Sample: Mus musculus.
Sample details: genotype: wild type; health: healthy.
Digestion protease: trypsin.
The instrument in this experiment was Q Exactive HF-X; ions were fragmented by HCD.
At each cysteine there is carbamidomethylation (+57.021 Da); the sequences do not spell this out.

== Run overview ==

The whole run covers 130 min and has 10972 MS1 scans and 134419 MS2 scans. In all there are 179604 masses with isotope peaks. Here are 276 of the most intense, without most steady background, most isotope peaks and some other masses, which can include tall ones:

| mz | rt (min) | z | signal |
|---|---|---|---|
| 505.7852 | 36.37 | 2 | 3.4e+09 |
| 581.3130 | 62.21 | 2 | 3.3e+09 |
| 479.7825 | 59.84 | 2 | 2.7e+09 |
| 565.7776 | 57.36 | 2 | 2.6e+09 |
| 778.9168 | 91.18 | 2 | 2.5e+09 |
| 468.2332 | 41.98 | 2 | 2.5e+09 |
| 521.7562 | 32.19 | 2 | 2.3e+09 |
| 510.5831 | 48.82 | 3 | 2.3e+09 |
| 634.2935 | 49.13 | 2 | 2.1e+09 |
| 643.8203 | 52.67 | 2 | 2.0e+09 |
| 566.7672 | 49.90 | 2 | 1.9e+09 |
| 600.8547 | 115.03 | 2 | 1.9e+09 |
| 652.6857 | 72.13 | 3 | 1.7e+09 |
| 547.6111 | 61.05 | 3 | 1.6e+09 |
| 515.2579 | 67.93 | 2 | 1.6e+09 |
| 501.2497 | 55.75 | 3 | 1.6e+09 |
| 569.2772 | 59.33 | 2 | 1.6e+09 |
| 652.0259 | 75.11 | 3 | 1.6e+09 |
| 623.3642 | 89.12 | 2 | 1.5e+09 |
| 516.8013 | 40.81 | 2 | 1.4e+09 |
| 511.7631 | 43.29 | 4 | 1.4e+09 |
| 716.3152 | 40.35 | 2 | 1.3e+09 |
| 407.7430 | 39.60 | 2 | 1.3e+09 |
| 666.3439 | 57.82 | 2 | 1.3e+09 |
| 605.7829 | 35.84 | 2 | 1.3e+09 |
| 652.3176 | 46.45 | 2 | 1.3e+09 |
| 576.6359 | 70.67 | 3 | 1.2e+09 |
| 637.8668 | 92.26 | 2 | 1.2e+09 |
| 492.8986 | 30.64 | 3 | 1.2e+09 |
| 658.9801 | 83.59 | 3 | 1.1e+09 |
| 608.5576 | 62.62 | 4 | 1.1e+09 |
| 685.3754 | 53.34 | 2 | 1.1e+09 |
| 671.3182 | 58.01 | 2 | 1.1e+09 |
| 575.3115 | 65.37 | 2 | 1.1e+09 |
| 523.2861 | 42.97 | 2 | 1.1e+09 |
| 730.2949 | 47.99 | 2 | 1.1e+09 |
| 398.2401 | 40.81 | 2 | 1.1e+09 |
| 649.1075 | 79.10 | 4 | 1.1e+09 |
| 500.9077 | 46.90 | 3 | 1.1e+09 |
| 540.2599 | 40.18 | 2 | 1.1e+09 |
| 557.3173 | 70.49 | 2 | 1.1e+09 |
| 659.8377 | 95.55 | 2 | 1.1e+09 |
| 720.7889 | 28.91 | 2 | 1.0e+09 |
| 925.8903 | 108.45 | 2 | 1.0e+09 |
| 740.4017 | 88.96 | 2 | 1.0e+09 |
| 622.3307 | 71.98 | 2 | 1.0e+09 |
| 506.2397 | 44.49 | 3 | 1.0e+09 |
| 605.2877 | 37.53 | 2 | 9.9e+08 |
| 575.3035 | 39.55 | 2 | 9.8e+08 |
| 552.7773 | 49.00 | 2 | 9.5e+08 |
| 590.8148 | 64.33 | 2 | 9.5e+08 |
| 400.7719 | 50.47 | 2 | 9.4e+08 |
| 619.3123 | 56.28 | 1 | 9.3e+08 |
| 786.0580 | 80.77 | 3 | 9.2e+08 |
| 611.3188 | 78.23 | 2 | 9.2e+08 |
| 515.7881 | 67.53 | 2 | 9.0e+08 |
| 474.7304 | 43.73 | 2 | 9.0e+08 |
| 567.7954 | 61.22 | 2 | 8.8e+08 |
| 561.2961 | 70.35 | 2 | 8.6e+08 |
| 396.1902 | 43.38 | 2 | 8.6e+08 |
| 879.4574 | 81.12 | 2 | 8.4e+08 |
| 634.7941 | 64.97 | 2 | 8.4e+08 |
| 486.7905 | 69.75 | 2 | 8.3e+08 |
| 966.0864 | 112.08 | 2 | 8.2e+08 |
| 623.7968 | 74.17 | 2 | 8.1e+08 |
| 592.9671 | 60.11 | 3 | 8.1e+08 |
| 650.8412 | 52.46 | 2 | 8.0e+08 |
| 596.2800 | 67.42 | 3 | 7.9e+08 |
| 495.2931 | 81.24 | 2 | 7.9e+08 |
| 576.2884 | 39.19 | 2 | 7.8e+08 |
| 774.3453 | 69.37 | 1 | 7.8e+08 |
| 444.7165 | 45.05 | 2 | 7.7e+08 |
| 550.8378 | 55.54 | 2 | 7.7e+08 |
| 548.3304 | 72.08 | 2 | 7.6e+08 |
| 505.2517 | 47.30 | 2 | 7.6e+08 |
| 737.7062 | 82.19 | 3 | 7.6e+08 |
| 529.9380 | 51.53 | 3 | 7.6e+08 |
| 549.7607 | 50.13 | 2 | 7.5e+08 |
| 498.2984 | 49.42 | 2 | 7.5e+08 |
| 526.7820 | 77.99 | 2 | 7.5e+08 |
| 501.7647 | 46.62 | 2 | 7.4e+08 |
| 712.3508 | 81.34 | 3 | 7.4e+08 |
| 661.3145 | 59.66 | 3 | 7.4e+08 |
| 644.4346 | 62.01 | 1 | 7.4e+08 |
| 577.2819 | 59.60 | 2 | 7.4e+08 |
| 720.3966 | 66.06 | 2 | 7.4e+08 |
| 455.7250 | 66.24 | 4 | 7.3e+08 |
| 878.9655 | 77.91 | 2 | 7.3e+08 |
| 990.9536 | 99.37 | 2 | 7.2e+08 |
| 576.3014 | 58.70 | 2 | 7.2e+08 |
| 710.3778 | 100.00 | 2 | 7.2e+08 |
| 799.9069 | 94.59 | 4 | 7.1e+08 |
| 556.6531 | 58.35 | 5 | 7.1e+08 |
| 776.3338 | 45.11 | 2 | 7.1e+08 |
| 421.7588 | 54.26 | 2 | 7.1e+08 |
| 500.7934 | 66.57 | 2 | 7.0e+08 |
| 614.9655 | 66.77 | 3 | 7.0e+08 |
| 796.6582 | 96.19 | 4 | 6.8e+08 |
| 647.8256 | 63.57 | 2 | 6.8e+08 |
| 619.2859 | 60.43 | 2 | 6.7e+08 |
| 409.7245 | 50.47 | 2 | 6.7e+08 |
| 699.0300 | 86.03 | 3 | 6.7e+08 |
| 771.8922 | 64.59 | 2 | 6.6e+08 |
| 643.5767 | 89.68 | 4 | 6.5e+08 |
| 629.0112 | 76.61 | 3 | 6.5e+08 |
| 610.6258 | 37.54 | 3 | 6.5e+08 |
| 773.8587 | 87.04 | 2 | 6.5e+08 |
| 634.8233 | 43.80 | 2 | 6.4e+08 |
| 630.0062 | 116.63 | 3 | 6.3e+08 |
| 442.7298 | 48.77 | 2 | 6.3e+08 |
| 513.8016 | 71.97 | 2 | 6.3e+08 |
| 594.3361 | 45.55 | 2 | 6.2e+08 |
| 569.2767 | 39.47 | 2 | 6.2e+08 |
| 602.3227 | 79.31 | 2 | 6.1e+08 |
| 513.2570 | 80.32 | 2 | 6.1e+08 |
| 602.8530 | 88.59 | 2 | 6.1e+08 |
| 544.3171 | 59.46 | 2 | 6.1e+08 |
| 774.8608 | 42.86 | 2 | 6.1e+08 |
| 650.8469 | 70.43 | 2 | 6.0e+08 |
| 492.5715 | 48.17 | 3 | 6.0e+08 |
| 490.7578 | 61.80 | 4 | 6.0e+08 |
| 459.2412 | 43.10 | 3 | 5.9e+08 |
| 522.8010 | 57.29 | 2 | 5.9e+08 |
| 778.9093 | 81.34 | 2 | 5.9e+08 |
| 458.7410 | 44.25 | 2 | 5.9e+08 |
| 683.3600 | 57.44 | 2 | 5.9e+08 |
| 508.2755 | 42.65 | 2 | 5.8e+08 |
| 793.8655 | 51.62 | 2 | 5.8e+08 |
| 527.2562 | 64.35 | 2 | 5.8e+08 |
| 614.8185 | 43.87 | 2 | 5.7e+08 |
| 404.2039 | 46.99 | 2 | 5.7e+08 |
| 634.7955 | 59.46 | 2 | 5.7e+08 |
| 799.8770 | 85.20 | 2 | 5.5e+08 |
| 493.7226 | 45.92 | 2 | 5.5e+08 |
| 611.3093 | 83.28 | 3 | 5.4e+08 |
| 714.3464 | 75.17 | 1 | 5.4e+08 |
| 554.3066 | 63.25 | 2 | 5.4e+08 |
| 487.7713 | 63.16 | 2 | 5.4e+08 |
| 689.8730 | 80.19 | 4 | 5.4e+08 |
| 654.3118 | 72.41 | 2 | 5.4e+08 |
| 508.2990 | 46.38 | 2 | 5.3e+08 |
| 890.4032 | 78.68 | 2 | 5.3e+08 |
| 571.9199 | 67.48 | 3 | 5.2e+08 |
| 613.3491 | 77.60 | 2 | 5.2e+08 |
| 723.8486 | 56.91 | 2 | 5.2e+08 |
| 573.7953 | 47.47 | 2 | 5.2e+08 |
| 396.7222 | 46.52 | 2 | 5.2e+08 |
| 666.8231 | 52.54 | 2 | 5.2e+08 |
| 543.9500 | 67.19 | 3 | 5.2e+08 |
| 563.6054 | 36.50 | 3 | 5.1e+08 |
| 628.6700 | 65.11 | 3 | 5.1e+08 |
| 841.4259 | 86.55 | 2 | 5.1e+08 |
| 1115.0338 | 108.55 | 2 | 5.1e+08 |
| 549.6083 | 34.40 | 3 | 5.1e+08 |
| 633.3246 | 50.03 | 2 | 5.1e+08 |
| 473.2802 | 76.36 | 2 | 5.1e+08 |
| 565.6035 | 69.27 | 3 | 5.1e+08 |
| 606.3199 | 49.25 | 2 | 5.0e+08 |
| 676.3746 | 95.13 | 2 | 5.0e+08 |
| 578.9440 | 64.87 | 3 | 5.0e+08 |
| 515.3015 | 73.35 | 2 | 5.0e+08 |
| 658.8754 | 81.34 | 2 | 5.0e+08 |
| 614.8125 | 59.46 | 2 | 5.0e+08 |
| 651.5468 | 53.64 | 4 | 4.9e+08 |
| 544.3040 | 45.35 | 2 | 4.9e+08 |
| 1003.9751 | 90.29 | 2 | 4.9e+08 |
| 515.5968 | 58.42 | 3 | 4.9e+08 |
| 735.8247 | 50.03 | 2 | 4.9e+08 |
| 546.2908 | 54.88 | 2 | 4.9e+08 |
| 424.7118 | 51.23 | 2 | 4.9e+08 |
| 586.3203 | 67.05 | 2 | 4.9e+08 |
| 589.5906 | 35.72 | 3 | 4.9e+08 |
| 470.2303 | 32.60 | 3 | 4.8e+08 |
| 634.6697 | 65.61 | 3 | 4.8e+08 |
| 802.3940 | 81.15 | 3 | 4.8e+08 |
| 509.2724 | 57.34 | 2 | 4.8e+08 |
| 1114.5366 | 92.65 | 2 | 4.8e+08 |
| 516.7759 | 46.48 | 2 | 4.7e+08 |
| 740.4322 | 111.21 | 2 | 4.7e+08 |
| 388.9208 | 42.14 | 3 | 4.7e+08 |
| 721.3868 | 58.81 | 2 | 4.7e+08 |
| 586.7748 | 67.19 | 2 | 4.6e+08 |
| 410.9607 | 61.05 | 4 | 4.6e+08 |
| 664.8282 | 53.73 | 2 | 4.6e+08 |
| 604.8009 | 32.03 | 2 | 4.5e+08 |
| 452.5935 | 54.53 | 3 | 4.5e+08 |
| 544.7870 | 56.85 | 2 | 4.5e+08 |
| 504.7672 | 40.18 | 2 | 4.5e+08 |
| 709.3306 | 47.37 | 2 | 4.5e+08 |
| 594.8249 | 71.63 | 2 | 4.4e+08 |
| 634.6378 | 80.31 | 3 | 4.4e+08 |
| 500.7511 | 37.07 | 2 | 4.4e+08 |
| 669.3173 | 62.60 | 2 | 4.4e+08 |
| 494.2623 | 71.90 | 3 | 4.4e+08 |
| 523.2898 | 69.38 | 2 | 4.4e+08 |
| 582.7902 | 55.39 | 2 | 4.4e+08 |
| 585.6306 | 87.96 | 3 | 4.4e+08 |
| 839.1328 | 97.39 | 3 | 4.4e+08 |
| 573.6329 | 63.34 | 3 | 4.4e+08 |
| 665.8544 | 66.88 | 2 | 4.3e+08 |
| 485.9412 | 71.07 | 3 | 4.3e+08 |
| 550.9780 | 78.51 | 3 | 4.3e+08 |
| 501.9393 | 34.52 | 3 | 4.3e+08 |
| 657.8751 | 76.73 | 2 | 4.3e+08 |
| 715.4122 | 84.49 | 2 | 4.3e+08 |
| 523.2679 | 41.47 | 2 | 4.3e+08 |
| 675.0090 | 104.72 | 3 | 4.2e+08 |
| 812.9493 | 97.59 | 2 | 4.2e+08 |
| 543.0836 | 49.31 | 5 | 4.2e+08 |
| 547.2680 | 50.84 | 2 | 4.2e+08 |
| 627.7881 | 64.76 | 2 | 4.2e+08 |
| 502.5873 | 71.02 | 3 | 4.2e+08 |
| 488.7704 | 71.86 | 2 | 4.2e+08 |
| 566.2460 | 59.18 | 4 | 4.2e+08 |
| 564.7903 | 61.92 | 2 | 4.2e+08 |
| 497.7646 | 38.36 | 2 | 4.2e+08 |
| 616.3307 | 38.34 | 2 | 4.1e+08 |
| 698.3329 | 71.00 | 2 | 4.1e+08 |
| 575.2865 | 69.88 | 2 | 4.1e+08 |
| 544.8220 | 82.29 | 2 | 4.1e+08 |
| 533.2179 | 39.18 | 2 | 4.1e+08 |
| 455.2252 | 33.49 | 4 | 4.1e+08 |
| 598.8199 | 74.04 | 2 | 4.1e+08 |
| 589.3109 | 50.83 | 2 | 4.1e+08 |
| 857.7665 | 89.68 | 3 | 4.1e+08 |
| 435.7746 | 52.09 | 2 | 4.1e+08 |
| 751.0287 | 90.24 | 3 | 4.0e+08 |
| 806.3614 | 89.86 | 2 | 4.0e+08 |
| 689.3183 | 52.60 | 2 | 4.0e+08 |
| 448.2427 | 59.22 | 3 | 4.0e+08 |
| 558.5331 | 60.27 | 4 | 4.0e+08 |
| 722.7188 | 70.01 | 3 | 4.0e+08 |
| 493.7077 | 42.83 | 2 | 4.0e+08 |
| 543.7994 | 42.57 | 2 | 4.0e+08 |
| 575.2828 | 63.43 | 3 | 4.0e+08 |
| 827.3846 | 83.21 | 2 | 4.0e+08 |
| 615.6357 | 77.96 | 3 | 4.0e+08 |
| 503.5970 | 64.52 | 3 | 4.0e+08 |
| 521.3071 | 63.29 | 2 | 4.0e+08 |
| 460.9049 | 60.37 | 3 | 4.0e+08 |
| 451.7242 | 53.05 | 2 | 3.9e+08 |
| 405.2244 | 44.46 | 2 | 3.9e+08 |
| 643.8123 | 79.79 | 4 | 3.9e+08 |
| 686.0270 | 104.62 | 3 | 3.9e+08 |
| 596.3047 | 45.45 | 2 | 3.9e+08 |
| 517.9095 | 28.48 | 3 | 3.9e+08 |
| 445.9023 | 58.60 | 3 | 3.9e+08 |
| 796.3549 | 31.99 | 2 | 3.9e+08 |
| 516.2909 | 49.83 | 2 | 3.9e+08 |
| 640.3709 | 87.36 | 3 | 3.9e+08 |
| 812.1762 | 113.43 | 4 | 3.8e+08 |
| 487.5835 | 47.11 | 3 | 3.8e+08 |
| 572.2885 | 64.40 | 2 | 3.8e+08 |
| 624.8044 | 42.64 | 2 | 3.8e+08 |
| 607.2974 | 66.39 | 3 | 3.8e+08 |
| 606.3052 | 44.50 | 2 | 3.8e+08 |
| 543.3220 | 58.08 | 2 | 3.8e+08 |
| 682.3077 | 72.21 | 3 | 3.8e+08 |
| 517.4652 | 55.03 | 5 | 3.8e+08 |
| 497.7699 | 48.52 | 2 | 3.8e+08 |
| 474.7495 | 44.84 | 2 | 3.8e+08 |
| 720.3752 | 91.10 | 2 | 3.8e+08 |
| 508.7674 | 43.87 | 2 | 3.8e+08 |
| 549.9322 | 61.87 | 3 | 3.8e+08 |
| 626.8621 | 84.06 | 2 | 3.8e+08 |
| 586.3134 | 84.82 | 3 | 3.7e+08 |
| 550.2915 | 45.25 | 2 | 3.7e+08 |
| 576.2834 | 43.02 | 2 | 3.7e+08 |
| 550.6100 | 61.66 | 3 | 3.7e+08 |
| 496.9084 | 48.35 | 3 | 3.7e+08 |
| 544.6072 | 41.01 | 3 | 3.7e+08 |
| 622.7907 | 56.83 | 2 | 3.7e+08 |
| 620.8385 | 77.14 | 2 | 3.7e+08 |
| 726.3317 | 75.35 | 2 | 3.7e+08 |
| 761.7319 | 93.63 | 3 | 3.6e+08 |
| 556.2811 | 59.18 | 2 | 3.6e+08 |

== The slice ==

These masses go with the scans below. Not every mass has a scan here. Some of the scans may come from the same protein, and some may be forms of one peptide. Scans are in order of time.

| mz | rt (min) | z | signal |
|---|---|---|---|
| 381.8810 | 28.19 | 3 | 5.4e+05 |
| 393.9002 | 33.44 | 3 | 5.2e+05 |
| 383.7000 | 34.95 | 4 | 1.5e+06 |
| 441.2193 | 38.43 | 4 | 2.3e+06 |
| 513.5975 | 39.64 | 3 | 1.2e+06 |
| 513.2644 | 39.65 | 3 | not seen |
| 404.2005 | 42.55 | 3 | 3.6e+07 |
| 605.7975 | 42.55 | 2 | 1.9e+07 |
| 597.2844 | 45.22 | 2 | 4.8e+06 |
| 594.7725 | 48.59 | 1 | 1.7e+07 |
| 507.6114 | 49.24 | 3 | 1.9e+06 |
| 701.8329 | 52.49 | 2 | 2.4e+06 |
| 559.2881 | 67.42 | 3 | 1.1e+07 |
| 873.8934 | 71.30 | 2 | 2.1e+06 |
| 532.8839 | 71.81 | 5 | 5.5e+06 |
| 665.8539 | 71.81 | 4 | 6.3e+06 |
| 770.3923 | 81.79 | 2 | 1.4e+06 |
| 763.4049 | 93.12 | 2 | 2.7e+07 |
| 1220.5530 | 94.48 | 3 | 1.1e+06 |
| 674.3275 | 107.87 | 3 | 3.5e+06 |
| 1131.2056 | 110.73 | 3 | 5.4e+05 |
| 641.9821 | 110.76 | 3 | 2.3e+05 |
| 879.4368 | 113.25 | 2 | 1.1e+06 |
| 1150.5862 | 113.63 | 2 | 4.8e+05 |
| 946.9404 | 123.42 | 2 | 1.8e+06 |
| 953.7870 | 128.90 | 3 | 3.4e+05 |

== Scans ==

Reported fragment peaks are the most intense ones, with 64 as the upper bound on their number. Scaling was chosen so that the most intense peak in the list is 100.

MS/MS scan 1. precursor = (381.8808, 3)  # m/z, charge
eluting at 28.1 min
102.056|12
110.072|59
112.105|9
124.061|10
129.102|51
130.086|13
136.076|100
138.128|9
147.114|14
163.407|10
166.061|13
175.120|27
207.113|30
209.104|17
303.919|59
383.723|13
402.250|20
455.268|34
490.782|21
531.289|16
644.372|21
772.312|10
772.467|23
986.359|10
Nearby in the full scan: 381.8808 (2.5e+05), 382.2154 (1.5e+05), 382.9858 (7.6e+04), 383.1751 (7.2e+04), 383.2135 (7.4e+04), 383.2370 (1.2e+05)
Possible identities:
#1 YAHKLEVQR (99%)
Source protein: FRY like transcription coactivator (Fryl, F8VQ05)
Peak assignments: 175.120 is y1 | 402.250 is y3 | 531.289 is y4 | 644.372 is y5 | 772.467 is y6 | 455.268 is y7 2+ | 490.782 is y8 2+ | 207.113 is a2 | 209.104 is internal AH | 102.056 is immonium E | 110.072 is immonium H | 136.076 is immonium Y

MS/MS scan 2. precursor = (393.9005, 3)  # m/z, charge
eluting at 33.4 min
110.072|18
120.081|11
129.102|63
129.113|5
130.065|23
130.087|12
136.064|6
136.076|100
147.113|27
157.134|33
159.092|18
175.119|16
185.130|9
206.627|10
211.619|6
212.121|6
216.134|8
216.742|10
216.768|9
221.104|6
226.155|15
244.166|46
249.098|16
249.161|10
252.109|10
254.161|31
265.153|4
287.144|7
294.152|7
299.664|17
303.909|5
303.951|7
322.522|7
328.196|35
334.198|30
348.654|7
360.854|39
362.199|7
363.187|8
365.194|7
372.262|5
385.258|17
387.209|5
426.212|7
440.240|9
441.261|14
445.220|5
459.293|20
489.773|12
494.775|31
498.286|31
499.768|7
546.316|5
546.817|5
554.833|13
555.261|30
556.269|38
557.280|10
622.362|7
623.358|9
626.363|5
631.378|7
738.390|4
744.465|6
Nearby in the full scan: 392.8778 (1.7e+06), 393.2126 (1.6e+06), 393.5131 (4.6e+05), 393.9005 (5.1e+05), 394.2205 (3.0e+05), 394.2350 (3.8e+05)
Possible identities:
#1 ALNHLKENLK (99%)
Source protein: Dual specificity mitogen-activated protein kinase kinase 4 (Map2k4, P47809)
Peak assignments: 147.113 is y1 | 631.378 is y5 | 744.465 is y6 | 441.261 is y7 2+ | 498.286 is y8 2+ | 554.833 is y9 2+ | 185.130 is b2 | 129.102 is y1-H2O | 130.087 is y1-NH3 | 489.773 is y8-NH3 2+ | 546.316 is y9-NH3 2+ | 157.134 is a2 | 110.072 is immonium H | 546.817 is y9-NH3 2+ isotope
Likely interfering peptide: RPWDYSKPK [z=3] - 244.166 is y2 | 254.161 is b2 | 372.262 is y3 | 440.240 is b3 | 459.293 is y4 | 622.362 is y5

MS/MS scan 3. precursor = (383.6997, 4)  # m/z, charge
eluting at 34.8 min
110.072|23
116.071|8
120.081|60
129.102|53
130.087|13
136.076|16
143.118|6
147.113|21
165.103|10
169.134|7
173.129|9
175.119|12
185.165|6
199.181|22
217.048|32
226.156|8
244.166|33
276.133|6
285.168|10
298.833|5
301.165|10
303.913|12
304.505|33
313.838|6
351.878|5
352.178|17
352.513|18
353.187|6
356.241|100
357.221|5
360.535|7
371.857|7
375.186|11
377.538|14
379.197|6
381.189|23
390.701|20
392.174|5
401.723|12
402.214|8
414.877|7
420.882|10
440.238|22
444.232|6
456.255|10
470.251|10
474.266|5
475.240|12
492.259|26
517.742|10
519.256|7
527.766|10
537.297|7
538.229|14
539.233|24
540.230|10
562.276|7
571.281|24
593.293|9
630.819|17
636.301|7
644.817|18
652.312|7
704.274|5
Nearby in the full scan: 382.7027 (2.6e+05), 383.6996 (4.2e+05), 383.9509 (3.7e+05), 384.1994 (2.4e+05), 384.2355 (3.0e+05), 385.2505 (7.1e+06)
Possible identities:
#1 RGSTFRPHDSFPK (99%)
Source protein: NHS-like protein 3 (Nhsl3, A2A7S8)
Peak assignments: 147.113 is y1 | 244.166 is y2 | 593.293 is y5 | 492.259 is y8 2+ | 301.165 is b3 | 402.214 is b4 | 401.723 is b7 2+ | 470.251 is b8 2+ | 313.838 is b8 3+ | 527.766 is b9 2+ | 352.178 is b9 3+ | 571.281 is b10 2+ | 381.189 is b10 3+ | 644.817 is b11 2+ | 129.102 is y1-H2O | 130.087 is y1-NH3 | 226.156 is y2-H2O | 519.256 is b9-NH3 2+ | 562.276 is b10-H2O 2+ | 636.301 is b11-NH3 2+ | 379.197 is precursor-H2O 4+ | 110.072 is immonium H | 120.081 is immonium F | 352.513 is b9 3+ isotope

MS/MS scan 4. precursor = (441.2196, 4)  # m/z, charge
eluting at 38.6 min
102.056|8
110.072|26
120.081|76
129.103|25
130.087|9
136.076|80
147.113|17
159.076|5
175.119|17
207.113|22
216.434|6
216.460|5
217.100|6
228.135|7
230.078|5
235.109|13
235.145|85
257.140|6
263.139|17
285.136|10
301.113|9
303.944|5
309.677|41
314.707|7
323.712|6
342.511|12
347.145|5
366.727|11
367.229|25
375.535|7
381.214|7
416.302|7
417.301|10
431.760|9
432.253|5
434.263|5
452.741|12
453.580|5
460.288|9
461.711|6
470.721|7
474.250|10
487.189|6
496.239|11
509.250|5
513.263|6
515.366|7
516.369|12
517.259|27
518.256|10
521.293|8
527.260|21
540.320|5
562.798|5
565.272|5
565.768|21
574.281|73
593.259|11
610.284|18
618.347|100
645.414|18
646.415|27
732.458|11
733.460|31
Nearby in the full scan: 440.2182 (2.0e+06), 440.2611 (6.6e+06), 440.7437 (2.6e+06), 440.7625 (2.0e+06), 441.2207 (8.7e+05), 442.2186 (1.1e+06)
Possible identities:
#1 HFSDKHSTLVNDAYK (99%)
Source protein: Iron-sulfur cluster co-chaperone protein HscB (Hscb, Q8K3A0)
Peak assignments: 147.113 is y1 | 381.214 is y3 | 496.239 is y4 | 610.284 is y5 | 574.281 is y10 2+ | 285.136 is b2 | 487.189 is b4 | 470.721 is b8 2+ | 527.260 is b9 2+ | 129.103 is y1-H2O | 130.087 is y1-NH3 | 593.259 is y5-NH3 | 565.768 is y10-NH3 2+ | 461.711 is b8-H2O 2+ | 518.256 is b9-H2O 2+ | 257.140 is a2 | 301.113 is internal NDA | 110.072 is immonium H | 120.081 is immonium F | 136.076 is immonium Y

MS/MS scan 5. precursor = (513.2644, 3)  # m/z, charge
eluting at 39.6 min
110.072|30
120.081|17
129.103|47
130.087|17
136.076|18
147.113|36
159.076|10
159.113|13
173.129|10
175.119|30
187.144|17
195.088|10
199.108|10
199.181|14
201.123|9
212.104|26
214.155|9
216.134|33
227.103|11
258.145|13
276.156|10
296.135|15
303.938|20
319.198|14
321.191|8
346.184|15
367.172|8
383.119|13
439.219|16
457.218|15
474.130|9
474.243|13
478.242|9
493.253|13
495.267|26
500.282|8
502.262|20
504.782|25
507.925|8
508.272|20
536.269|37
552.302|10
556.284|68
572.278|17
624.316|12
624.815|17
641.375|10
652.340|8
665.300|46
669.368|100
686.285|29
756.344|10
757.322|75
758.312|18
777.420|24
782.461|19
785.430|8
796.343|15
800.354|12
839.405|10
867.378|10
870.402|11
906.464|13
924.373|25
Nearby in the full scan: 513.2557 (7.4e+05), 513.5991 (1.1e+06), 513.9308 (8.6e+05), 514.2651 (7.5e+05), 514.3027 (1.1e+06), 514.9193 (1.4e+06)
Possible identities:
#1 NGRVEIIAND[-18.0106]QGNR (35%)
#2 something else (65%)
Source protein: Endoplasmic reticulum chaperone BiP (Hspa5, P20029), if the peptide is right
Peak assignments: 175.119 is y1 | 346.184 is y3 | 474.243 is y4 | 756.344 is y7 | 556.284 is b5 | 669.368 is b6 | 782.461 is b7 | 457.218 is y4-NH3 | 652.340 is b6-NH3 | 641.375 is a6

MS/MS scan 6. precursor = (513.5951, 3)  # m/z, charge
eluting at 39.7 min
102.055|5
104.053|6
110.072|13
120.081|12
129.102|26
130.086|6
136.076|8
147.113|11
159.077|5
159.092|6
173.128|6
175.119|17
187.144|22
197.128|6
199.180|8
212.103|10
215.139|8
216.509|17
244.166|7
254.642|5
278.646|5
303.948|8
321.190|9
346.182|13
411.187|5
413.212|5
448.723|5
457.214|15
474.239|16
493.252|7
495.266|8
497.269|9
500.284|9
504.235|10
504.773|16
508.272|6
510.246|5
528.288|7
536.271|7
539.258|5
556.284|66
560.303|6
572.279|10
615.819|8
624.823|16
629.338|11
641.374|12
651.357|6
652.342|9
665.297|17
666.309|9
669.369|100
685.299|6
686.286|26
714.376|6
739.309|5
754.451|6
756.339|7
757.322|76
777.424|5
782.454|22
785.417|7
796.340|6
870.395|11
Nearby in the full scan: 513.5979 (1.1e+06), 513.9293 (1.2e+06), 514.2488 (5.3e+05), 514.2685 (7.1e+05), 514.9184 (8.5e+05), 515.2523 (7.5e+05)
Possible identities:
#1 NGRVEIIAN[-17.0265]DQGNR (70%)
#2 something else (30%)
Source protein: Endoplasmic reticulum chaperone BiP (Hspa5, P20029), if the peptide is right
Peak assignments: 175.119 is y1 | 346.182 is y3 | 474.239 is y4 | 686.286 is y6 | 757.322 is y7 | 556.284 is b5 | 278.646 is b5 2+ | 669.369 is b6 | 782.454 is b7 | 457.214 is y4-NH3 | 739.309 is y7-H2O | 539.258 is b5-NH3 | 651.357 is b6-H2O | 652.342 is b6-NH3 | 528.288 is a5 | 641.374 is a6 | 102.055 is immonium E

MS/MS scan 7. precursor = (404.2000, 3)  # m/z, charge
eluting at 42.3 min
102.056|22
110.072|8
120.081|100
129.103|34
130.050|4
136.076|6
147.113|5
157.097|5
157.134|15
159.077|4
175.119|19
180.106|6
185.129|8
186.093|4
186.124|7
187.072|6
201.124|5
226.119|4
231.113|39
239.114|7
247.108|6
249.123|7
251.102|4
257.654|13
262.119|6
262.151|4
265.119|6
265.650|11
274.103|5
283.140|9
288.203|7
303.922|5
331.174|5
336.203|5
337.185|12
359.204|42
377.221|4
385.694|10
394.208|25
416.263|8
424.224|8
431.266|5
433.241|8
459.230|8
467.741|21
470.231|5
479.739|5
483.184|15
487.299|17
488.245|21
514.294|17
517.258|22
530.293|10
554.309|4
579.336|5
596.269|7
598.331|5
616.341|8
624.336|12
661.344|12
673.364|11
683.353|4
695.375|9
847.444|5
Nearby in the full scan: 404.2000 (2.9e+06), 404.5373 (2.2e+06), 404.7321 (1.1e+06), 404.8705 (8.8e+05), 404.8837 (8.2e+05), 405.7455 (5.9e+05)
Possible identities:
#1 EFFNGKEPSR (99%)
Source protein: Endoplasmic reticulum chaperone BiP (Hspa5, P20029)
Peak assignments: 175.119 is y1 | 262.151 is y2 | 359.204 is y3 | 180.106 is y3 2+ | 488.245 is y4 | 616.341 is y5 | 673.364 is y6 | 337.185 is y6 2+ | 394.208 is y7 2+ | 467.741 is y8 2+ | 470.231 is y4-H2O | 598.331 is y5-H2O | 385.694 is y7-NH3 2+ | 459.230 is y8-NH3 2+ | 102.056 is a1 | 249.123 is a2 | 186.124 is internal GK | 262.119 is internal FN | 120.081 is immonium F
Likely interfering peptide: THEDIEAQIR [z=3] - 239.114 is b2 | 288.203 is y2 | 416.263 is y3 | 483.184 is b4 | 487.299 is y4 | 596.269 is b5

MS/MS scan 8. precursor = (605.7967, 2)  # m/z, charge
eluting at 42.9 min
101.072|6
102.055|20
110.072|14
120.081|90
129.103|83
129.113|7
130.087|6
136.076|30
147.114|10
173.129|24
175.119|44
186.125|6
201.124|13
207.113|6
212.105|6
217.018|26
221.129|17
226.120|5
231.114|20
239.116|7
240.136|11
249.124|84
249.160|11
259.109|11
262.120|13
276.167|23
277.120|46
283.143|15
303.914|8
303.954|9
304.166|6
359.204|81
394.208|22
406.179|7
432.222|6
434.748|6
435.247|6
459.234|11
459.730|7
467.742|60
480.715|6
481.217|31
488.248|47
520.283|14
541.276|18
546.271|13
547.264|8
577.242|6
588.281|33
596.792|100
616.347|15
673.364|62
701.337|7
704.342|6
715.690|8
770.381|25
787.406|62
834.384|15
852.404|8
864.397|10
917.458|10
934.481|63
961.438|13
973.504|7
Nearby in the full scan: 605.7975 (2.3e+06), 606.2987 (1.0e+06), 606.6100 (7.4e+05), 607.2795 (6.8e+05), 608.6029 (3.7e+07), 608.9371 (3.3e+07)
The same neutral mass as scan 7, at another charge. Recurring here: scan 7's y1, y3, y4, y5, y6, y7 2+ and y8 2+.
Possible identities:
#1 EFFNGKEPSR (99%)
Source protein: Endoplasmic reticulum chaperone BiP (Hspa5, P20029)
Peak assignments: 175.119 is y1 | 359.204 is y3 | 488.248 is y4 | 616.347 is y5 | 673.364 is y6 | 787.406 is y7 | 394.208 is y7 2+ | 934.481 is y8 | 467.742 is y8 2+ | 541.276 is y9 2+ | 277.120 is b2 | 770.381 is y7-NH3 | 917.458 is y8-NH3 | 459.234 is y8-NH3 2+ | 259.109 is b2-H2O | 406.179 is b3-H2O | 577.242 is b5-H2O | 834.384 is b7-H2O | 102.055 is a1 | 249.124 is a2 | 596.792 is precursor-H2O 2+ | 186.125 is internal GK | 262.120 is internal FN | 120.081 is immonium F | 129.113 is immonium R

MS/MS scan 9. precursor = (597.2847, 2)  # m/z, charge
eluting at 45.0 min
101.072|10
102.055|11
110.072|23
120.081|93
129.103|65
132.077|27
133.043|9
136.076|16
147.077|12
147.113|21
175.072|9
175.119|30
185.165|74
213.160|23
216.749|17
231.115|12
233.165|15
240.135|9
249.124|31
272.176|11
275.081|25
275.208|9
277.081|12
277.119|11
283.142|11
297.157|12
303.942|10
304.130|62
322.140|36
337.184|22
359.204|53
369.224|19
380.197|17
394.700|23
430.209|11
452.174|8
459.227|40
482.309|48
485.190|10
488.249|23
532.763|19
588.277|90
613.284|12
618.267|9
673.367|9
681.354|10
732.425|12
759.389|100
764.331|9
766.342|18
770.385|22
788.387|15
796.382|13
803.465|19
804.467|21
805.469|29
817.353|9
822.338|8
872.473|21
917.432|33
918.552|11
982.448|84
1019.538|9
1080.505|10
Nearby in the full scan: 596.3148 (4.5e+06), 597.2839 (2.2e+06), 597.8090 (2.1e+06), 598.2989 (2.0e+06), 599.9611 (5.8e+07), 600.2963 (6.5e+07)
Relative to scan 7, the neutral mass is about 17.02 Da lighter. Shared peaks include scan 7's y1, y3, y4, y6 and y6 2+. Moved by the same mass, divided by the ion's charge: that scan's y8 2+ to 459.227.
Possible identities:
#1 EFFN[-17.0265]GKEPSR (75%)
#2 something else (25%)
Source protein: Endoplasmic reticulum chaperone BiP (Hspa5, P20029), if the peptide is right
Peak assignments: 175.119 is y1 | 359.204 is y3 | 488.249 is y4 | 673.367 is y6 | 337.184 is y6 2+ | 770.385 is y7 | 917.432 is y8 | 459.227 is y8 2+ | 532.763 is y9 2+ | 277.119 is b2 | 817.353 is b7-H2O | 102.055 is a1 | 249.124 is a2 | 588.277 is precursor-H2O 2+ | 283.142 is internal N[-17.0265]GK | 430.209 is internal FN[-17.0265]GK | 120.081 is immonium F

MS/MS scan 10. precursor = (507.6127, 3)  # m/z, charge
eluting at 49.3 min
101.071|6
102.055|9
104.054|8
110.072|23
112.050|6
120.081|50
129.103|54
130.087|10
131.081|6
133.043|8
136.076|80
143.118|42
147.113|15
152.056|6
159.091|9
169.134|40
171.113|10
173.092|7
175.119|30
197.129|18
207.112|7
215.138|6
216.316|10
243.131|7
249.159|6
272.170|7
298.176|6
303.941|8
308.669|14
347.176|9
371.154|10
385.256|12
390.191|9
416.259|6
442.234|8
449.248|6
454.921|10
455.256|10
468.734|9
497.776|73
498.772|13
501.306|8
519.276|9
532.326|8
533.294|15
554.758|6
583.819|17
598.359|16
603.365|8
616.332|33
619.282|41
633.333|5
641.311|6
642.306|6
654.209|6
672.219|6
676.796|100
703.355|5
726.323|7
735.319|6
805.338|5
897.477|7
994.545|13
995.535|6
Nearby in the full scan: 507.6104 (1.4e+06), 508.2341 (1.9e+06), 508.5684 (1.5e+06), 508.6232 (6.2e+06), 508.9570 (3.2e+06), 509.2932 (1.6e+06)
Possible identities:
#1 ASPVTAPSSGLHAAVR (90%)
Source protein: NHS-like protein 3 (Nhsl3, A2A7S8)
Peak assignments: 175.119 is y1 | 416.259 is y4 | 449.248 is y9 2+ | 994.545 is y10 | 497.776 is y10 2+ | 533.294 is y11 2+ | 583.819 is y12 2+ | 454.921 is y14 3+ | 131.081 is a2 | 110.072 is immonium H | 455.256 is y14 3+ isotope

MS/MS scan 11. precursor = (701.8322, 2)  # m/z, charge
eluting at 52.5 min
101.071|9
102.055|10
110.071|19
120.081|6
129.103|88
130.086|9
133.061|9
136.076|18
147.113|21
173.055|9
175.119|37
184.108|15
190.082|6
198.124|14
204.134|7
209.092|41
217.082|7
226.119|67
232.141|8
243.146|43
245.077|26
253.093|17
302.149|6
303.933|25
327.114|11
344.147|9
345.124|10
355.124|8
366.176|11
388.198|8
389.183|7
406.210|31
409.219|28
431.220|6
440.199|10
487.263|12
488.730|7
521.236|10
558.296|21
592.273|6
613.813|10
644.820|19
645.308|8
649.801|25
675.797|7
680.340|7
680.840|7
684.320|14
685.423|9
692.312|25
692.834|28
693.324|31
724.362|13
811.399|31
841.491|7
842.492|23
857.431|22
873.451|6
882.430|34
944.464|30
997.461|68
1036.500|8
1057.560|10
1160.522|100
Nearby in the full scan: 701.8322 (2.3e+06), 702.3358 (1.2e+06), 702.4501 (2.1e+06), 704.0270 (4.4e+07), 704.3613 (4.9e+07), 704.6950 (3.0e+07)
Possible identities:
#1 NKYDASSIDFSR (99%)
Source protein: ETS-related transcription factor Elf-3 (Elf3, Q3UPW2)
Peak assignments: 175.119 is y1 | 409.219 is y3 | 724.362 is y6 | 811.399 is y7 | 882.430 is y8 | 997.461 is y9 | 1160.522 is y10 | 243.146 is b2 | 406.210 is b3 | 521.236 is b4 | 592.273 is b5 | 226.119 is b2-NH3 | 388.198 is b3-H2O | 389.183 is b3-NH3 | 692.834 is precursor-H2O 2+ | 693.324 is precursor-NH3 2+ | 120.081 is immonium F | 136.076 is immonium Y

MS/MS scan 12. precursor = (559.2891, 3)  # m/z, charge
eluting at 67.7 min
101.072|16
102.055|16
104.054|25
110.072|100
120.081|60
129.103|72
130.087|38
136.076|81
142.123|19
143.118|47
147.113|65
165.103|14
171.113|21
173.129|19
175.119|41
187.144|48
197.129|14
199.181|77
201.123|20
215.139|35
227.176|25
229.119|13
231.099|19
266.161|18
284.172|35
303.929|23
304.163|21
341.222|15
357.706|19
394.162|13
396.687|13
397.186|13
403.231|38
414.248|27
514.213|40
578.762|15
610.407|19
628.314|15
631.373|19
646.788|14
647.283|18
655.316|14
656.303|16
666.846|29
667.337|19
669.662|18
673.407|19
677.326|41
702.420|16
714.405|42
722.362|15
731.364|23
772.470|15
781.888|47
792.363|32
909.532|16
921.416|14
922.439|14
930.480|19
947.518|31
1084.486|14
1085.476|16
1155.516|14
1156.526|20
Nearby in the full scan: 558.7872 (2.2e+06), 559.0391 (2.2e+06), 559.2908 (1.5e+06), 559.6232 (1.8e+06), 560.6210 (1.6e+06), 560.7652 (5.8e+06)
Possible identities:
#1 ITEYMEHVYLIHK (99%)
Source protein: Oxysterol-binding protein-related protein 2 (Osbpl2, Q8BX94)
Peak assignments: 147.113 is y1 | 284.172 is y2 | 673.407 is y5 | 772.470 is y6 | 909.532 is y7 | 666.846 is y10 2+ | 731.364 is y11 2+ | 781.888 is y12 2+ | 215.139 is b2 | 129.103 is y1-H2O | 130.087 is y1-NH3 | 266.161 is y2-H2O | 722.362 is y11-H2O 2+ | 197.129 is b2-H2O | 187.144 is a2 | 394.162 is internal TEY | 102.055 is immonium E | 104.054 is immonium M | 110.072 is immonium H | 136.076 is immonium Y

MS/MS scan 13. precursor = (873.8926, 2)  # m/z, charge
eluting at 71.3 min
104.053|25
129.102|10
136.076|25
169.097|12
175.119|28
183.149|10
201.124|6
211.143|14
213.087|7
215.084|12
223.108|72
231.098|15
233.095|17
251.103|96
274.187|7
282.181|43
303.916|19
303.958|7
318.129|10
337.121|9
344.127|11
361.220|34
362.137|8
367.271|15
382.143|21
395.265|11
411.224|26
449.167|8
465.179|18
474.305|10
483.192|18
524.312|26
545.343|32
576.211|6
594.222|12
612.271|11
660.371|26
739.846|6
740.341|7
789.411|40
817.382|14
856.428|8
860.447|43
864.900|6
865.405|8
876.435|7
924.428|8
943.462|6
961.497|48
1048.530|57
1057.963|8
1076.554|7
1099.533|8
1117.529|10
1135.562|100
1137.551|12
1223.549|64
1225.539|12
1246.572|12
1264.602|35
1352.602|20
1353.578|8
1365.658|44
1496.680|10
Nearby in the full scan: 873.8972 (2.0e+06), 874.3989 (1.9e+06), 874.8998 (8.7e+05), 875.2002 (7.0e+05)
Possible identities:
#1 SYMTESSTAEDALSVR (90%)
Source protein: NHS-like protein 3 (Nhsl3, A2A7S8)
Peak assignments: 175.119 is y1 | 274.187 is y2 | 361.220 is y3 | 474.305 is y4 | 545.343 is y5 | 660.371 is y6 | 789.411 is y7 | 860.447 is y8 | 961.497 is y9 | 1048.530 is y10 | 1135.562 is y11 | 1264.602 is y12 | 1365.658 is y13 | 1496.680 is y14 | 251.103 is b2 | 382.143 is b3 | 483.192 is b4 | 739.846 is y14-H2O 2+ | 740.341 is y14-NH3 2+ | 233.095 is b2-H2O | 465.179 is b4-H2O | 594.222 is b5-H2O | 223.108 is a2 | 864.900 is precursor-H2O 2+ | 201.124 is internal LS | 213.087 is internal TE-H2O | 231.098 is internal TE | 318.129 is internal TES | 344.127 is internal MTE-H2O | 362.137 is internal MTE | 104.053 is immonium M | 136.076 is immonium Y | 865.405 is precursor-H2O 2+ isotope
Likely interfering peptide: LPAIEPSDQGQYLCR [z=2] - 211.143 is b2 | 282.181 is b3 | 395.265 is b4 | 524.312 is b5 | 1223.549 is y10 | 1352.602 is y11

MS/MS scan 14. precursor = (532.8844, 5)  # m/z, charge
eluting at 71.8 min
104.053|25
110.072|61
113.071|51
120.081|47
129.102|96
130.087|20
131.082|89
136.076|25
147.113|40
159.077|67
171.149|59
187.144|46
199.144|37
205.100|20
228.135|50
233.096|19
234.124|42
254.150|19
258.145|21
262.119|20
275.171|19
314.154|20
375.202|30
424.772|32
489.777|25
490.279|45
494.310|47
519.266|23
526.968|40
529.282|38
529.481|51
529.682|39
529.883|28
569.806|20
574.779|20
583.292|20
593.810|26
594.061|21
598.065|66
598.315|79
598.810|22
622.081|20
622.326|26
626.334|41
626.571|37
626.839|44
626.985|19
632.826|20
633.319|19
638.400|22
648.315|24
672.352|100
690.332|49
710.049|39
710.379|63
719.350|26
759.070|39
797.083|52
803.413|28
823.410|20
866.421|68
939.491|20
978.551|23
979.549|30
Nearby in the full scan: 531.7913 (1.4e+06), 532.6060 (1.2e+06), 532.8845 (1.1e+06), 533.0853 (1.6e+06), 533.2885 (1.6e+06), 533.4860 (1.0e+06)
Possible identities:
#1 GTINFLHADCDKFRHPLLHIQK (90%)
Source protein: Endoplasmic reticulum resident protein 44 (Erp44, Q9D1Q6)
Peak assignments: 147.113 is y1 | 275.171 is y2 | 638.400 is y5 | 424.772 is y7 2+ | 939.491 is y15 2+ | 672.352 is y16 3+ | 710.049 is y17 3+ | 759.070 is y18 3+ | 797.083 is y19 3+ | 159.077 is b2 | 129.102 is y1-H2O | 130.087 is y1-NH3 | 258.145 is y2-NH3 | 254.150 is b3-H2O | 131.082 is a2 | 529.282 is precursor-H2O 5+ | 529.481 is precursor-NH3 5+ | 375.202 is internal INF | 110.072 is immonium H | 120.081 is immonium F | 529.682 is precursor-NH3 5+ isotope | 529.883 is precursor-NH3 5+ 2nd isotope | 710.379 is y17 3+ isotope

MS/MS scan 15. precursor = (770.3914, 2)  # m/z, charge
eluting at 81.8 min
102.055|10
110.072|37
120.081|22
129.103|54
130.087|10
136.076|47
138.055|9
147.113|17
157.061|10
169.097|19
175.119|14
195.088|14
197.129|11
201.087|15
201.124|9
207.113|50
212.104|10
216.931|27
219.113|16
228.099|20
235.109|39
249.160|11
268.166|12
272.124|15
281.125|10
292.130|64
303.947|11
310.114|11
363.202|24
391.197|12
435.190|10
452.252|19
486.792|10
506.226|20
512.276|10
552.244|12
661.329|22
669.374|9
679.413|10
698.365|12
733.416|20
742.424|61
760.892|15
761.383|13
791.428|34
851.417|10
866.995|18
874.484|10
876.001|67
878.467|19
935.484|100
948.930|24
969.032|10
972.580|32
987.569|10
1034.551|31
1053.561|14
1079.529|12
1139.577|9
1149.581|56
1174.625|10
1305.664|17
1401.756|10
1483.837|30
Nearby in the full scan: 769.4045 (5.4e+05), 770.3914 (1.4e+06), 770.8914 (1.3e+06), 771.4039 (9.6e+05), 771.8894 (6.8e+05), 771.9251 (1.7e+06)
Possible identities:
#1 AYGVDVGSPEISFAK (99%)
Source protein: FRY like transcription coactivator (Fryl, F8VQ05)
Peak assignments: 147.113 is y1 | 452.252 is y4 | 791.428 is y7 | 878.467 is y8 | 935.484 is y9 | 1034.551 is y10 | 1149.581 is y11 | 1305.664 is y13 | 235.109 is b2 | 292.130 is b3 | 391.197 is b4 | 506.226 is b5 | 129.103 is y1-H2O | 130.087 is y1-NH3 | 201.124 is y2-NH3 | 207.113 is a2 | 363.202 is a4 | 761.383 is precursor-H2O 2+ | 219.113 is internal FA | 272.124 is internal GVD | 435.190 is internal YGVD | 102.055 is immonium E | 120.081 is immonium F | 136.076 is immonium Y

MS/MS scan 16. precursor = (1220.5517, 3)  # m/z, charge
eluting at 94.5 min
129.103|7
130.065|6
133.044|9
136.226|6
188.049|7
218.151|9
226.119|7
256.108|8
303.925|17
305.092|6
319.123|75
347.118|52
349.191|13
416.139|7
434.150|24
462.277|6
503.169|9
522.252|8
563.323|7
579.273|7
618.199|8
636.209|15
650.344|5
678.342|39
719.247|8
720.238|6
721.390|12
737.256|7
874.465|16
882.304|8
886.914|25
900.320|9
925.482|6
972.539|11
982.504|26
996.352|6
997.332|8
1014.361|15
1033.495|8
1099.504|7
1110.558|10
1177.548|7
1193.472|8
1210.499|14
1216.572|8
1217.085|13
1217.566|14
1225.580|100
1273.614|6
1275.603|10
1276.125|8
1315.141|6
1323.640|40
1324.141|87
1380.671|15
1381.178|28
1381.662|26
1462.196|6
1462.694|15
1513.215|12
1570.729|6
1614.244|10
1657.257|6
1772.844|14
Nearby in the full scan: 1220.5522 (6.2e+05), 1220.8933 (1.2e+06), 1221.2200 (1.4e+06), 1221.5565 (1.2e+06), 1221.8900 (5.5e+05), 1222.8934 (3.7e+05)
Possible identities:
#1 CWSSDTYNPVPGVMHGVPSSNNYQGGFGTTLMAK (99%)
Source protein: 3-hydroxyisobutyrate dehydrogenase, mitochondrial (Hibadh, Q99L13)
Peak assignments: 218.151 is y2 | 349.191 is y3 | 462.277 is y4 | 563.323 is y5 | 721.390 is y7 | 925.482 is y9 | 982.504 is y10 | 1110.558 is y11 | 1273.614 is y12 | 1772.844 is y17 | 886.914 is y17 2+ | 1033.495 is y20 2+ | 1225.580 is y24 2+ | 1323.640 is y26 2+ | 1380.671 is y27 2+ | 1462.196 is y28 2+ | 1657.257 is y32 2+ | 347.118 is b2 | 434.150 is b3 | 636.209 is b5 | 737.256 is b6 | 900.320 is b7 | 1014.361 is b8 | 1210.499 is b10 | 129.103 is y1-H2O | 1570.729 is y15-H2O | 1216.572 is y24-H2O 2+ | 1217.085 is y24-NH3 2+ | 1315.141 is y26-NH3 2+ | 416.139 is b3-H2O | 503.169 is b4-H2O | 618.199 is b5-H2O | 719.247 is b6-H2O | 882.304 is b7-H2O | 996.352 is b8-H2O | 997.332 is b8-NH3 | 1193.472 is b10-NH3 | 133.044 is a1 | 319.123 is a2 | 522.252 is internal PGVMH | 579.273 is internal PGVMHG | 1324.141 is y26 2+ isotope | 1381.178 is y27 2+ isotope | 1462.694 is y28 2+ isotope

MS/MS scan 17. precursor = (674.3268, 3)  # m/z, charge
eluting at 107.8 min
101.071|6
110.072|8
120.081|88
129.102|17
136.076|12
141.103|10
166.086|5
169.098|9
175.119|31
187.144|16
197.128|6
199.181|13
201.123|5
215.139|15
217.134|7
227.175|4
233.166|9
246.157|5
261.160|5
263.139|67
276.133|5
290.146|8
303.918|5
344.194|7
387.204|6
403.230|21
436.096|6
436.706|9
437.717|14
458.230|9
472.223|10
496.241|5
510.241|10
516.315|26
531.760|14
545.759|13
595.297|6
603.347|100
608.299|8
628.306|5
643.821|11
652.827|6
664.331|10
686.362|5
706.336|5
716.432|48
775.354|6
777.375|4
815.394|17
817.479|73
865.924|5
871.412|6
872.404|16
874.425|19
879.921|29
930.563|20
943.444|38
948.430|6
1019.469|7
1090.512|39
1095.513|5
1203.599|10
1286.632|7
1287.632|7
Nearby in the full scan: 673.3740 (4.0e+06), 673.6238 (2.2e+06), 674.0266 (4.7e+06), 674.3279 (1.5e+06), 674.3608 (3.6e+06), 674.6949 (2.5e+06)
Possible identities:
#1 KDFSSVFQYLREEEPF (90%)
Source protein: 3-hydroxyisobutyrate dehydrogenase, mitochondrial (Hibadh, Q99L13)
Peak assignments: 166.086 is y1 | 263.139 is y2 | 664.331 is b6 | 686.362 is b11 2+ | 815.394 is b13 2+ | 879.921 is b14 2+ | 871.412 is b14-NH3 2+ | 101.071 is immonium Q | 120.081 is immonium F | 136.076 is immonium Y
Likely interfering peptide: LICCDILDVLDKHLIPAANTGESK [z=4] - 227.175 is b2 | 387.204 is b3 | 706.336 is y7 | 775.354 is b6 | 777.375 is y8 | 874.425 is y9

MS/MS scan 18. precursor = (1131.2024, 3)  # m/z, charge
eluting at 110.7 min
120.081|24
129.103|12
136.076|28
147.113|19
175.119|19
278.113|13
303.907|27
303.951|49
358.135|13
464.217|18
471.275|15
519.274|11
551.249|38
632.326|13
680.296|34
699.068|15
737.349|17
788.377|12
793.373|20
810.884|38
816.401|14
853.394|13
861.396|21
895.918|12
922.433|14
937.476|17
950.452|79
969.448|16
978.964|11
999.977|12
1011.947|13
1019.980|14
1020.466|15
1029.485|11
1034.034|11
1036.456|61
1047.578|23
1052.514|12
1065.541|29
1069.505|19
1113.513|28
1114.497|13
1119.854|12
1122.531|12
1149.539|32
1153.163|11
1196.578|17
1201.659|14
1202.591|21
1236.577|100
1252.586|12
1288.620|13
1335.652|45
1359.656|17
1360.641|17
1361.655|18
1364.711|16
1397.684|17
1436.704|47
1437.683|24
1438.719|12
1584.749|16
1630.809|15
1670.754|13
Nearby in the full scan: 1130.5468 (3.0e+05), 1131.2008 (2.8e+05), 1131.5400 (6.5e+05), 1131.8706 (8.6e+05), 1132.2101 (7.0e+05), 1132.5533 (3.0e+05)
Possible identities:
#1 INSRPPNSAQMYNFTSFTVSLNELESGMEK (99%)
Source protein: Oxysterol-binding protein-related protein 2 (Osbpl2, Q8BX94)
Peak assignments: 147.113 is y1 | 464.217 is y4 | 551.249 is y5 | 680.296 is y6 | 793.373 is y7 | 922.433 is y8 | 1036.456 is y9 | 1149.539 is y10 | 1236.577 is y11 | 1335.652 is y12 | 1436.704 is y13 | 471.275 is b4 | 937.476 is b9 | 1065.541 is b10 | 1196.578 is b11 | 1359.656 is b12 | 737.349 is b13 2+ | 810.884 is b14 2+ | 861.396 is b15 2+ | 129.103 is y1-H2O | 895.918 is b16-H2O 2+ | 969.448 is b17-H2O 2+ | 1019.980 is b18-H2O 2+ | 1020.466 is b18-NH3 2+ | 1069.505 is b19-H2O 2+ | 1113.513 is b20-NH3 2+ | 278.113 is internal YN | 120.081 is immonium F | 136.076 is immonium Y

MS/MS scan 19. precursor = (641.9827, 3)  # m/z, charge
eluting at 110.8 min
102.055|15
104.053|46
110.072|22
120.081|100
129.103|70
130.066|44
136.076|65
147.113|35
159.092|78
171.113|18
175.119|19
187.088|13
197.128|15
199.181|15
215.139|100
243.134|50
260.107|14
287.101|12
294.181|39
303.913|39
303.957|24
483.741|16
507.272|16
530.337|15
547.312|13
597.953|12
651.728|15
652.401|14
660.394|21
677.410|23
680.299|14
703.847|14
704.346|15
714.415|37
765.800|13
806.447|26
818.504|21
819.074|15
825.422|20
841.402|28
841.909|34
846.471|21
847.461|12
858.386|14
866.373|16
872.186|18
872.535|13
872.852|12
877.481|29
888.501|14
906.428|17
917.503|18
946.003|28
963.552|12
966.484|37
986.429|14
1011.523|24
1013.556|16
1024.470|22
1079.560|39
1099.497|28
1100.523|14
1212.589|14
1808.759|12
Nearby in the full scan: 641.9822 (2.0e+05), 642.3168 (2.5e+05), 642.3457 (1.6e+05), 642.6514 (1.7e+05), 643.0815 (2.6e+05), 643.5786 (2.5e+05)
Possible identities:
#1 LEFQGHILEDWFDFK (99%)
Source protein: 2'-5'-oligoadenylate synthase-like protein 1 (Oasl1, Q8VI94)
Peak assignments: 147.113 is y1 | 294.181 is y2 | 986.429 is y7 | 1099.497 is y8 | 1212.589 is y9 | 703.847 is y11 2+ | 841.402 is y13 2+ | 243.134 is b2 | 825.422 is b7 | 129.103 is y1-H2O | 215.139 is a2 | 102.055 is immonium E | 110.072 is immonium H | 120.081 is immonium F | 159.092 is immonium W | 704.346 is y11 2+ isotope | 841.909 is y13 2+ isotope
Likely interfering peptide: KGAVSSALYMAWLEALSK [z=3] - 547.312 is y5 | 660.394 is y6 | 714.415 is b8 | 846.471 is y7 | 877.481 is b9 | 1079.560 is b11

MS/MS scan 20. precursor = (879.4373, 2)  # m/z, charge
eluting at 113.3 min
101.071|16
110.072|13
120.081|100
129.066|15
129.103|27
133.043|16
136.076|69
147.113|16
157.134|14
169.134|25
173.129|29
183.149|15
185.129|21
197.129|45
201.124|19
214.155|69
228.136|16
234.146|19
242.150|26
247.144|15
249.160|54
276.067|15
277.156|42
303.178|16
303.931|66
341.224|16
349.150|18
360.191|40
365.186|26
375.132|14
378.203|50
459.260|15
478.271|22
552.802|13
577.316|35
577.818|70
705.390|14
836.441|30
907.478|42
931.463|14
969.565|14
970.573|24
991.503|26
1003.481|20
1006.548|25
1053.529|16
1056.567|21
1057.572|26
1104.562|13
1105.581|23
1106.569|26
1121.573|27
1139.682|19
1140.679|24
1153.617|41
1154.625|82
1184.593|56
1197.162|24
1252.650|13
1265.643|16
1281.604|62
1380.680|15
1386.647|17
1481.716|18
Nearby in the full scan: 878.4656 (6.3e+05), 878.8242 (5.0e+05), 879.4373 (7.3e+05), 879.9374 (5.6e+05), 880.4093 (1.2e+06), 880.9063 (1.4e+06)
Possible identities:
#1 LYTVCDVAMNIIMSK (99%)
Source protein: Sister chromatid cohesion protein PDS5 homolog B (Pds5b, Q4VA53)
Peak assignments: 147.113 is y1 | 234.146 is y2 | 365.186 is y3 | 478.271 is y4 | 836.441 is y7 | 907.478 is y8 | 1006.548 is y9 | 1121.573 is y10 | 1281.604 is y11 | 1380.680 is y12 | 1481.716 is y13 | 277.156 is b2 | 378.203 is b3 | 129.103 is y1-H2O | 360.191 is b3-H2O | 459.260 is b4-H2O | 249.160 is a2 | 375.132 is internal VCD | 133.043 is immonium C(cam) | 136.076 is immonium Y

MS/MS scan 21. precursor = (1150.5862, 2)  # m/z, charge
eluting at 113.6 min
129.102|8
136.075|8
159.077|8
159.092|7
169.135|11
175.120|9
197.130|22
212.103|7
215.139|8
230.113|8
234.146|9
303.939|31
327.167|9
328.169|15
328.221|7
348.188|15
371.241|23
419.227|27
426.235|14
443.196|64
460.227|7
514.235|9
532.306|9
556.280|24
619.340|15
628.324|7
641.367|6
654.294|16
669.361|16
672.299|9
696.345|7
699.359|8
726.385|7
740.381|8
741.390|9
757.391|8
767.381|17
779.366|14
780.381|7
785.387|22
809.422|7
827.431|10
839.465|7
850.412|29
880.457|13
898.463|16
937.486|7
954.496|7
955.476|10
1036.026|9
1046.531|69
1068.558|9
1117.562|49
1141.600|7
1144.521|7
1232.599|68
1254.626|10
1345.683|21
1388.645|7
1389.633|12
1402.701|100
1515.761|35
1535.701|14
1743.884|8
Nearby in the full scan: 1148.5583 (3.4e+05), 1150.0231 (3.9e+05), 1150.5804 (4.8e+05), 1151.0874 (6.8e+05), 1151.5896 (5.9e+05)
Possible identities:
#1 SAAPVMDLLGLDAPVACSIANSK (99%)
Source protein: Stromal membrane-associated protein 2 (Smap2, Q7TN29)
Peak assignments: 234.146 is y2 | 348.188 is y3 | 419.227 is y4 | 532.306 is y5 | 619.340 is y6 | 779.366 is y7 | 850.412 is y8 | 1046.531 is y10 | 1117.562 is y11 | 1232.599 is y12 | 1345.683 is y13 | 1402.701 is y14 | 1515.761 is y15 | 1743.884 is y17 | 1036.026 is y20 2+ | 159.077 is b2 | 230.113 is b3 | 327.167 is b4 | 426.235 is b5 | 672.299 is b7 | 785.387 is b8 | 898.463 is b9 | 955.476 is b10 | 1068.558 is b11 | 1254.626 is b13 | 129.102 is y1-H2O | 212.103 is b3-H2O | 654.294 is b7-H2O | 767.381 is b8-H2O | 880.457 is b9-H2O | 937.486 is b10-H2O | 757.391 is a8 | 1141.600 is precursor-H2O 2+ | 169.135 is internal PV-CO | 197.130 is internal PV | 328.169 is internal PVM | 443.196 is internal PVMD | 556.280 is internal PVMDL | 669.361 is internal PVMDLL

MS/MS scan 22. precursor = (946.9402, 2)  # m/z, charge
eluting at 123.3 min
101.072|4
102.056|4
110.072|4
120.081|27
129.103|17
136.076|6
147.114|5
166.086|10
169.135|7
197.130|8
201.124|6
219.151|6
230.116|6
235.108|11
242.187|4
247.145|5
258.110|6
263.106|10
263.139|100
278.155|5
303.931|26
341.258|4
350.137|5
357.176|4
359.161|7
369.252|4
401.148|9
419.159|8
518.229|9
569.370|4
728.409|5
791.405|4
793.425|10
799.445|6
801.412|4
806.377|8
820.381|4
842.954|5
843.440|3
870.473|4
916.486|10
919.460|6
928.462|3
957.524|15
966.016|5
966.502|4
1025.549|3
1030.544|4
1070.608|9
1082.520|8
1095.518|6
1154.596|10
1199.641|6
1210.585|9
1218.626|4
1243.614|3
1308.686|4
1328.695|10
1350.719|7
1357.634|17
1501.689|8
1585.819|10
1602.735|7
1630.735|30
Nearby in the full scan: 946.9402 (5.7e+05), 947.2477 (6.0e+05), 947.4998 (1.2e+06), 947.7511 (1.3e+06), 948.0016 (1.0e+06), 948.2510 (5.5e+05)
Possible identities:
#1 DFSSVFQYLREEEPF (99%)
Source protein: 3-hydroxyisobutyrate dehydrogenase, mitochondrial (Hibadh, Q99L13)
Peak assignments: 166.086 is y1 | 263.139 is y2 | 806.377 is y6 | 919.460 is y7 | 1082.520 is y8 | 1210.585 is y9 | 1357.634 is y10 | 263.106 is b2 | 350.137 is b3 | 1243.614 is b10 | 1501.689 is b12 | 1630.735 is b13 | 419.159 is b4-H2O | 518.229 is b5-H2O | 235.108 is a2 | 219.151 is internal VF-CO | 247.145 is internal VF | 101.072 is immonium Q | 102.056 is immonium E | 120.081 is immonium F | 136.076 is immonium Y
Likely interfering peptide: IKVLDINDNEPVFTQEVFVGSIEELSAAHTLVMK [z=4] - 147.114 is y1 | 242.187 is b2 | 278.155 is y2 | 341.258 is b3 | 569.370 is b5 | 957.524 is y9 | 1070.608 is y10 | 1199.641 is y11 | 1328.695 is y12

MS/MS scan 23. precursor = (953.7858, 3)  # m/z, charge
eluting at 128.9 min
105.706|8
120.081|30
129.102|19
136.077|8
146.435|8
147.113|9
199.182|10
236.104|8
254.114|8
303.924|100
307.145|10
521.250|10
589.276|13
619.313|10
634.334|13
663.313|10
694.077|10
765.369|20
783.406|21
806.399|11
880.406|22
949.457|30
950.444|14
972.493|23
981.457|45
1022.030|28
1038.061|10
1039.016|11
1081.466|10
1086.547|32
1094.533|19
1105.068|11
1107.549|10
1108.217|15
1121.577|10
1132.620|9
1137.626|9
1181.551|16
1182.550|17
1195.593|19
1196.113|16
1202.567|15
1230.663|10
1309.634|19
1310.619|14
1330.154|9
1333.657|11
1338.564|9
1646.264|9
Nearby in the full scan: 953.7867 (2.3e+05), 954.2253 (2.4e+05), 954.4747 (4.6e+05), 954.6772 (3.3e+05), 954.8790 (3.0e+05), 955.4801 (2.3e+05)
Possible identities:
#1 EKWDDNVSSFEIVQSITDMLCVSR isolated at M+1 (80%)
#2 EKWDDN[+0.9840]VSSFEIVQSITDMLCVSR (10%)
The extra dalton could be deamidation or an isotope peak.
Source protein: StAR-related lipid transfer protein 5 (Stard5, Q9EPQ7)
Peak assignments for the leading candidate: 521.250 is y4 | 634.334 is y5 | 765.369 is y6 | 880.406 is y7 | 981.457 is y8 | 1094.533 is y9 | 1181.551 is y10 | 1309.634 is y11 | 120.081 is immonium F | 1182.550 is y10 isotope

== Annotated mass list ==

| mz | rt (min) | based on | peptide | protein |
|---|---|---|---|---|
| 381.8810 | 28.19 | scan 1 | YAHKLEVQR | Fryl |
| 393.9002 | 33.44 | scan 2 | ALNHLKENLK | Map2k4 |
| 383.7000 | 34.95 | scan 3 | RGSTFRPHDSFPK | Nhsl3 |
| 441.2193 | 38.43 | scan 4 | HFSDKHSTLVNDAYK | Hscb |
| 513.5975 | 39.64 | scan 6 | NGRVEIIAN[-17.0265]DQGNR (uncertain) | Hspa5, if the peptide is right |
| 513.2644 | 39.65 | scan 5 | NGRVEIIAND[-18.0106]QGNR (only a guess) | Hspa5, if the peptide is right |
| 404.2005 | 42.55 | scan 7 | EFFNGKEPSR | Hspa5 |
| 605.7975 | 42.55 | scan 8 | EFFNGKEPSR | Hspa5 |
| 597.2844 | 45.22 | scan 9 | EFFN[-17.0265]GKEPSR (uncertain) | Hspa5, if the peptide is right |
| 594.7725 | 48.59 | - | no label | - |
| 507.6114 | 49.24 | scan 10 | ASPVTAPSSGLHAAVR | Nhsl3 |
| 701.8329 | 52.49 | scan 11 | NKYDASSIDFSR | Elf3 |
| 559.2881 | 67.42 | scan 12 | ITEYMEHVYLIHK | Osbpl2 |
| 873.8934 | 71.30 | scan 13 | SYMTESSTAEDALSVR | Nhsl3 |
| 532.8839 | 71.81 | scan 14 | GTINFLHADCDKFRHPLLHIQK | Erp44 |
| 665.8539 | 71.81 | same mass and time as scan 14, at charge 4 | GTINFLHADCDKFRHPLLHIQK | Erp44 |
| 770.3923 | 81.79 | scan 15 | AYGVDVGSPEISFAK | Fryl |
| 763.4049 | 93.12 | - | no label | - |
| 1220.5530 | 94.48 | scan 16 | CWSSDTYNPVPGVMHGVPSSNNYQGGFGTTLMAK | Hibadh |
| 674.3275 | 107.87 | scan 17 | KDFSSVFQYLREEEPF | Hibadh |
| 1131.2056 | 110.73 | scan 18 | INSRPPNSAQMYNFTSFTVSLNELESGMEK | Osbpl2 |
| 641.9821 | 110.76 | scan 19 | LEFQGHILEDWFDFK | Oasl1 |
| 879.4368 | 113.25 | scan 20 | LYTVCDVAMNIIMSK | Pds5b |
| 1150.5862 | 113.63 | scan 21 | SAAPVMDLLGLDAPVACSIANSK | Smap2 |
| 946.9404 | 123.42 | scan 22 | DFSSVFQYLREEEPF | Hibadh |
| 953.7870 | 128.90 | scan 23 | EKWDDNVSSFEIVQSITDMLCVSR isolated at M+1 (uncertain) | Stard5 |

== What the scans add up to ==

- Scans 1 and 15: 2 peptides of FRY like transcription coactivator (Fryl, F8VQ05). These scans cover residues 1242-1250 and 2266-2280 of its 3007 residues.
- Scans 3, 10 and 13: 3 peptides of NHS-like protein 3 (Nhsl3, A2A7S8). These scans cover residues 112-127, 134-146 and 841-856 of its 1013 residues.
- Scans 12 and 18: 2 peptides of Oxysterol-binding protein-related protein 2 (Osbpl2, Q8BX94). These scans cover residues 107-119 and 370-399 of its 484 residues.
- Scans 16, 17 and 22: 3 peptides of 3-hydroxyisobutyrate dehydrogenase, mitochondrial (Hibadh, Q99L13). These scans cover residues 250-283 and 320-335 of its 335 residues.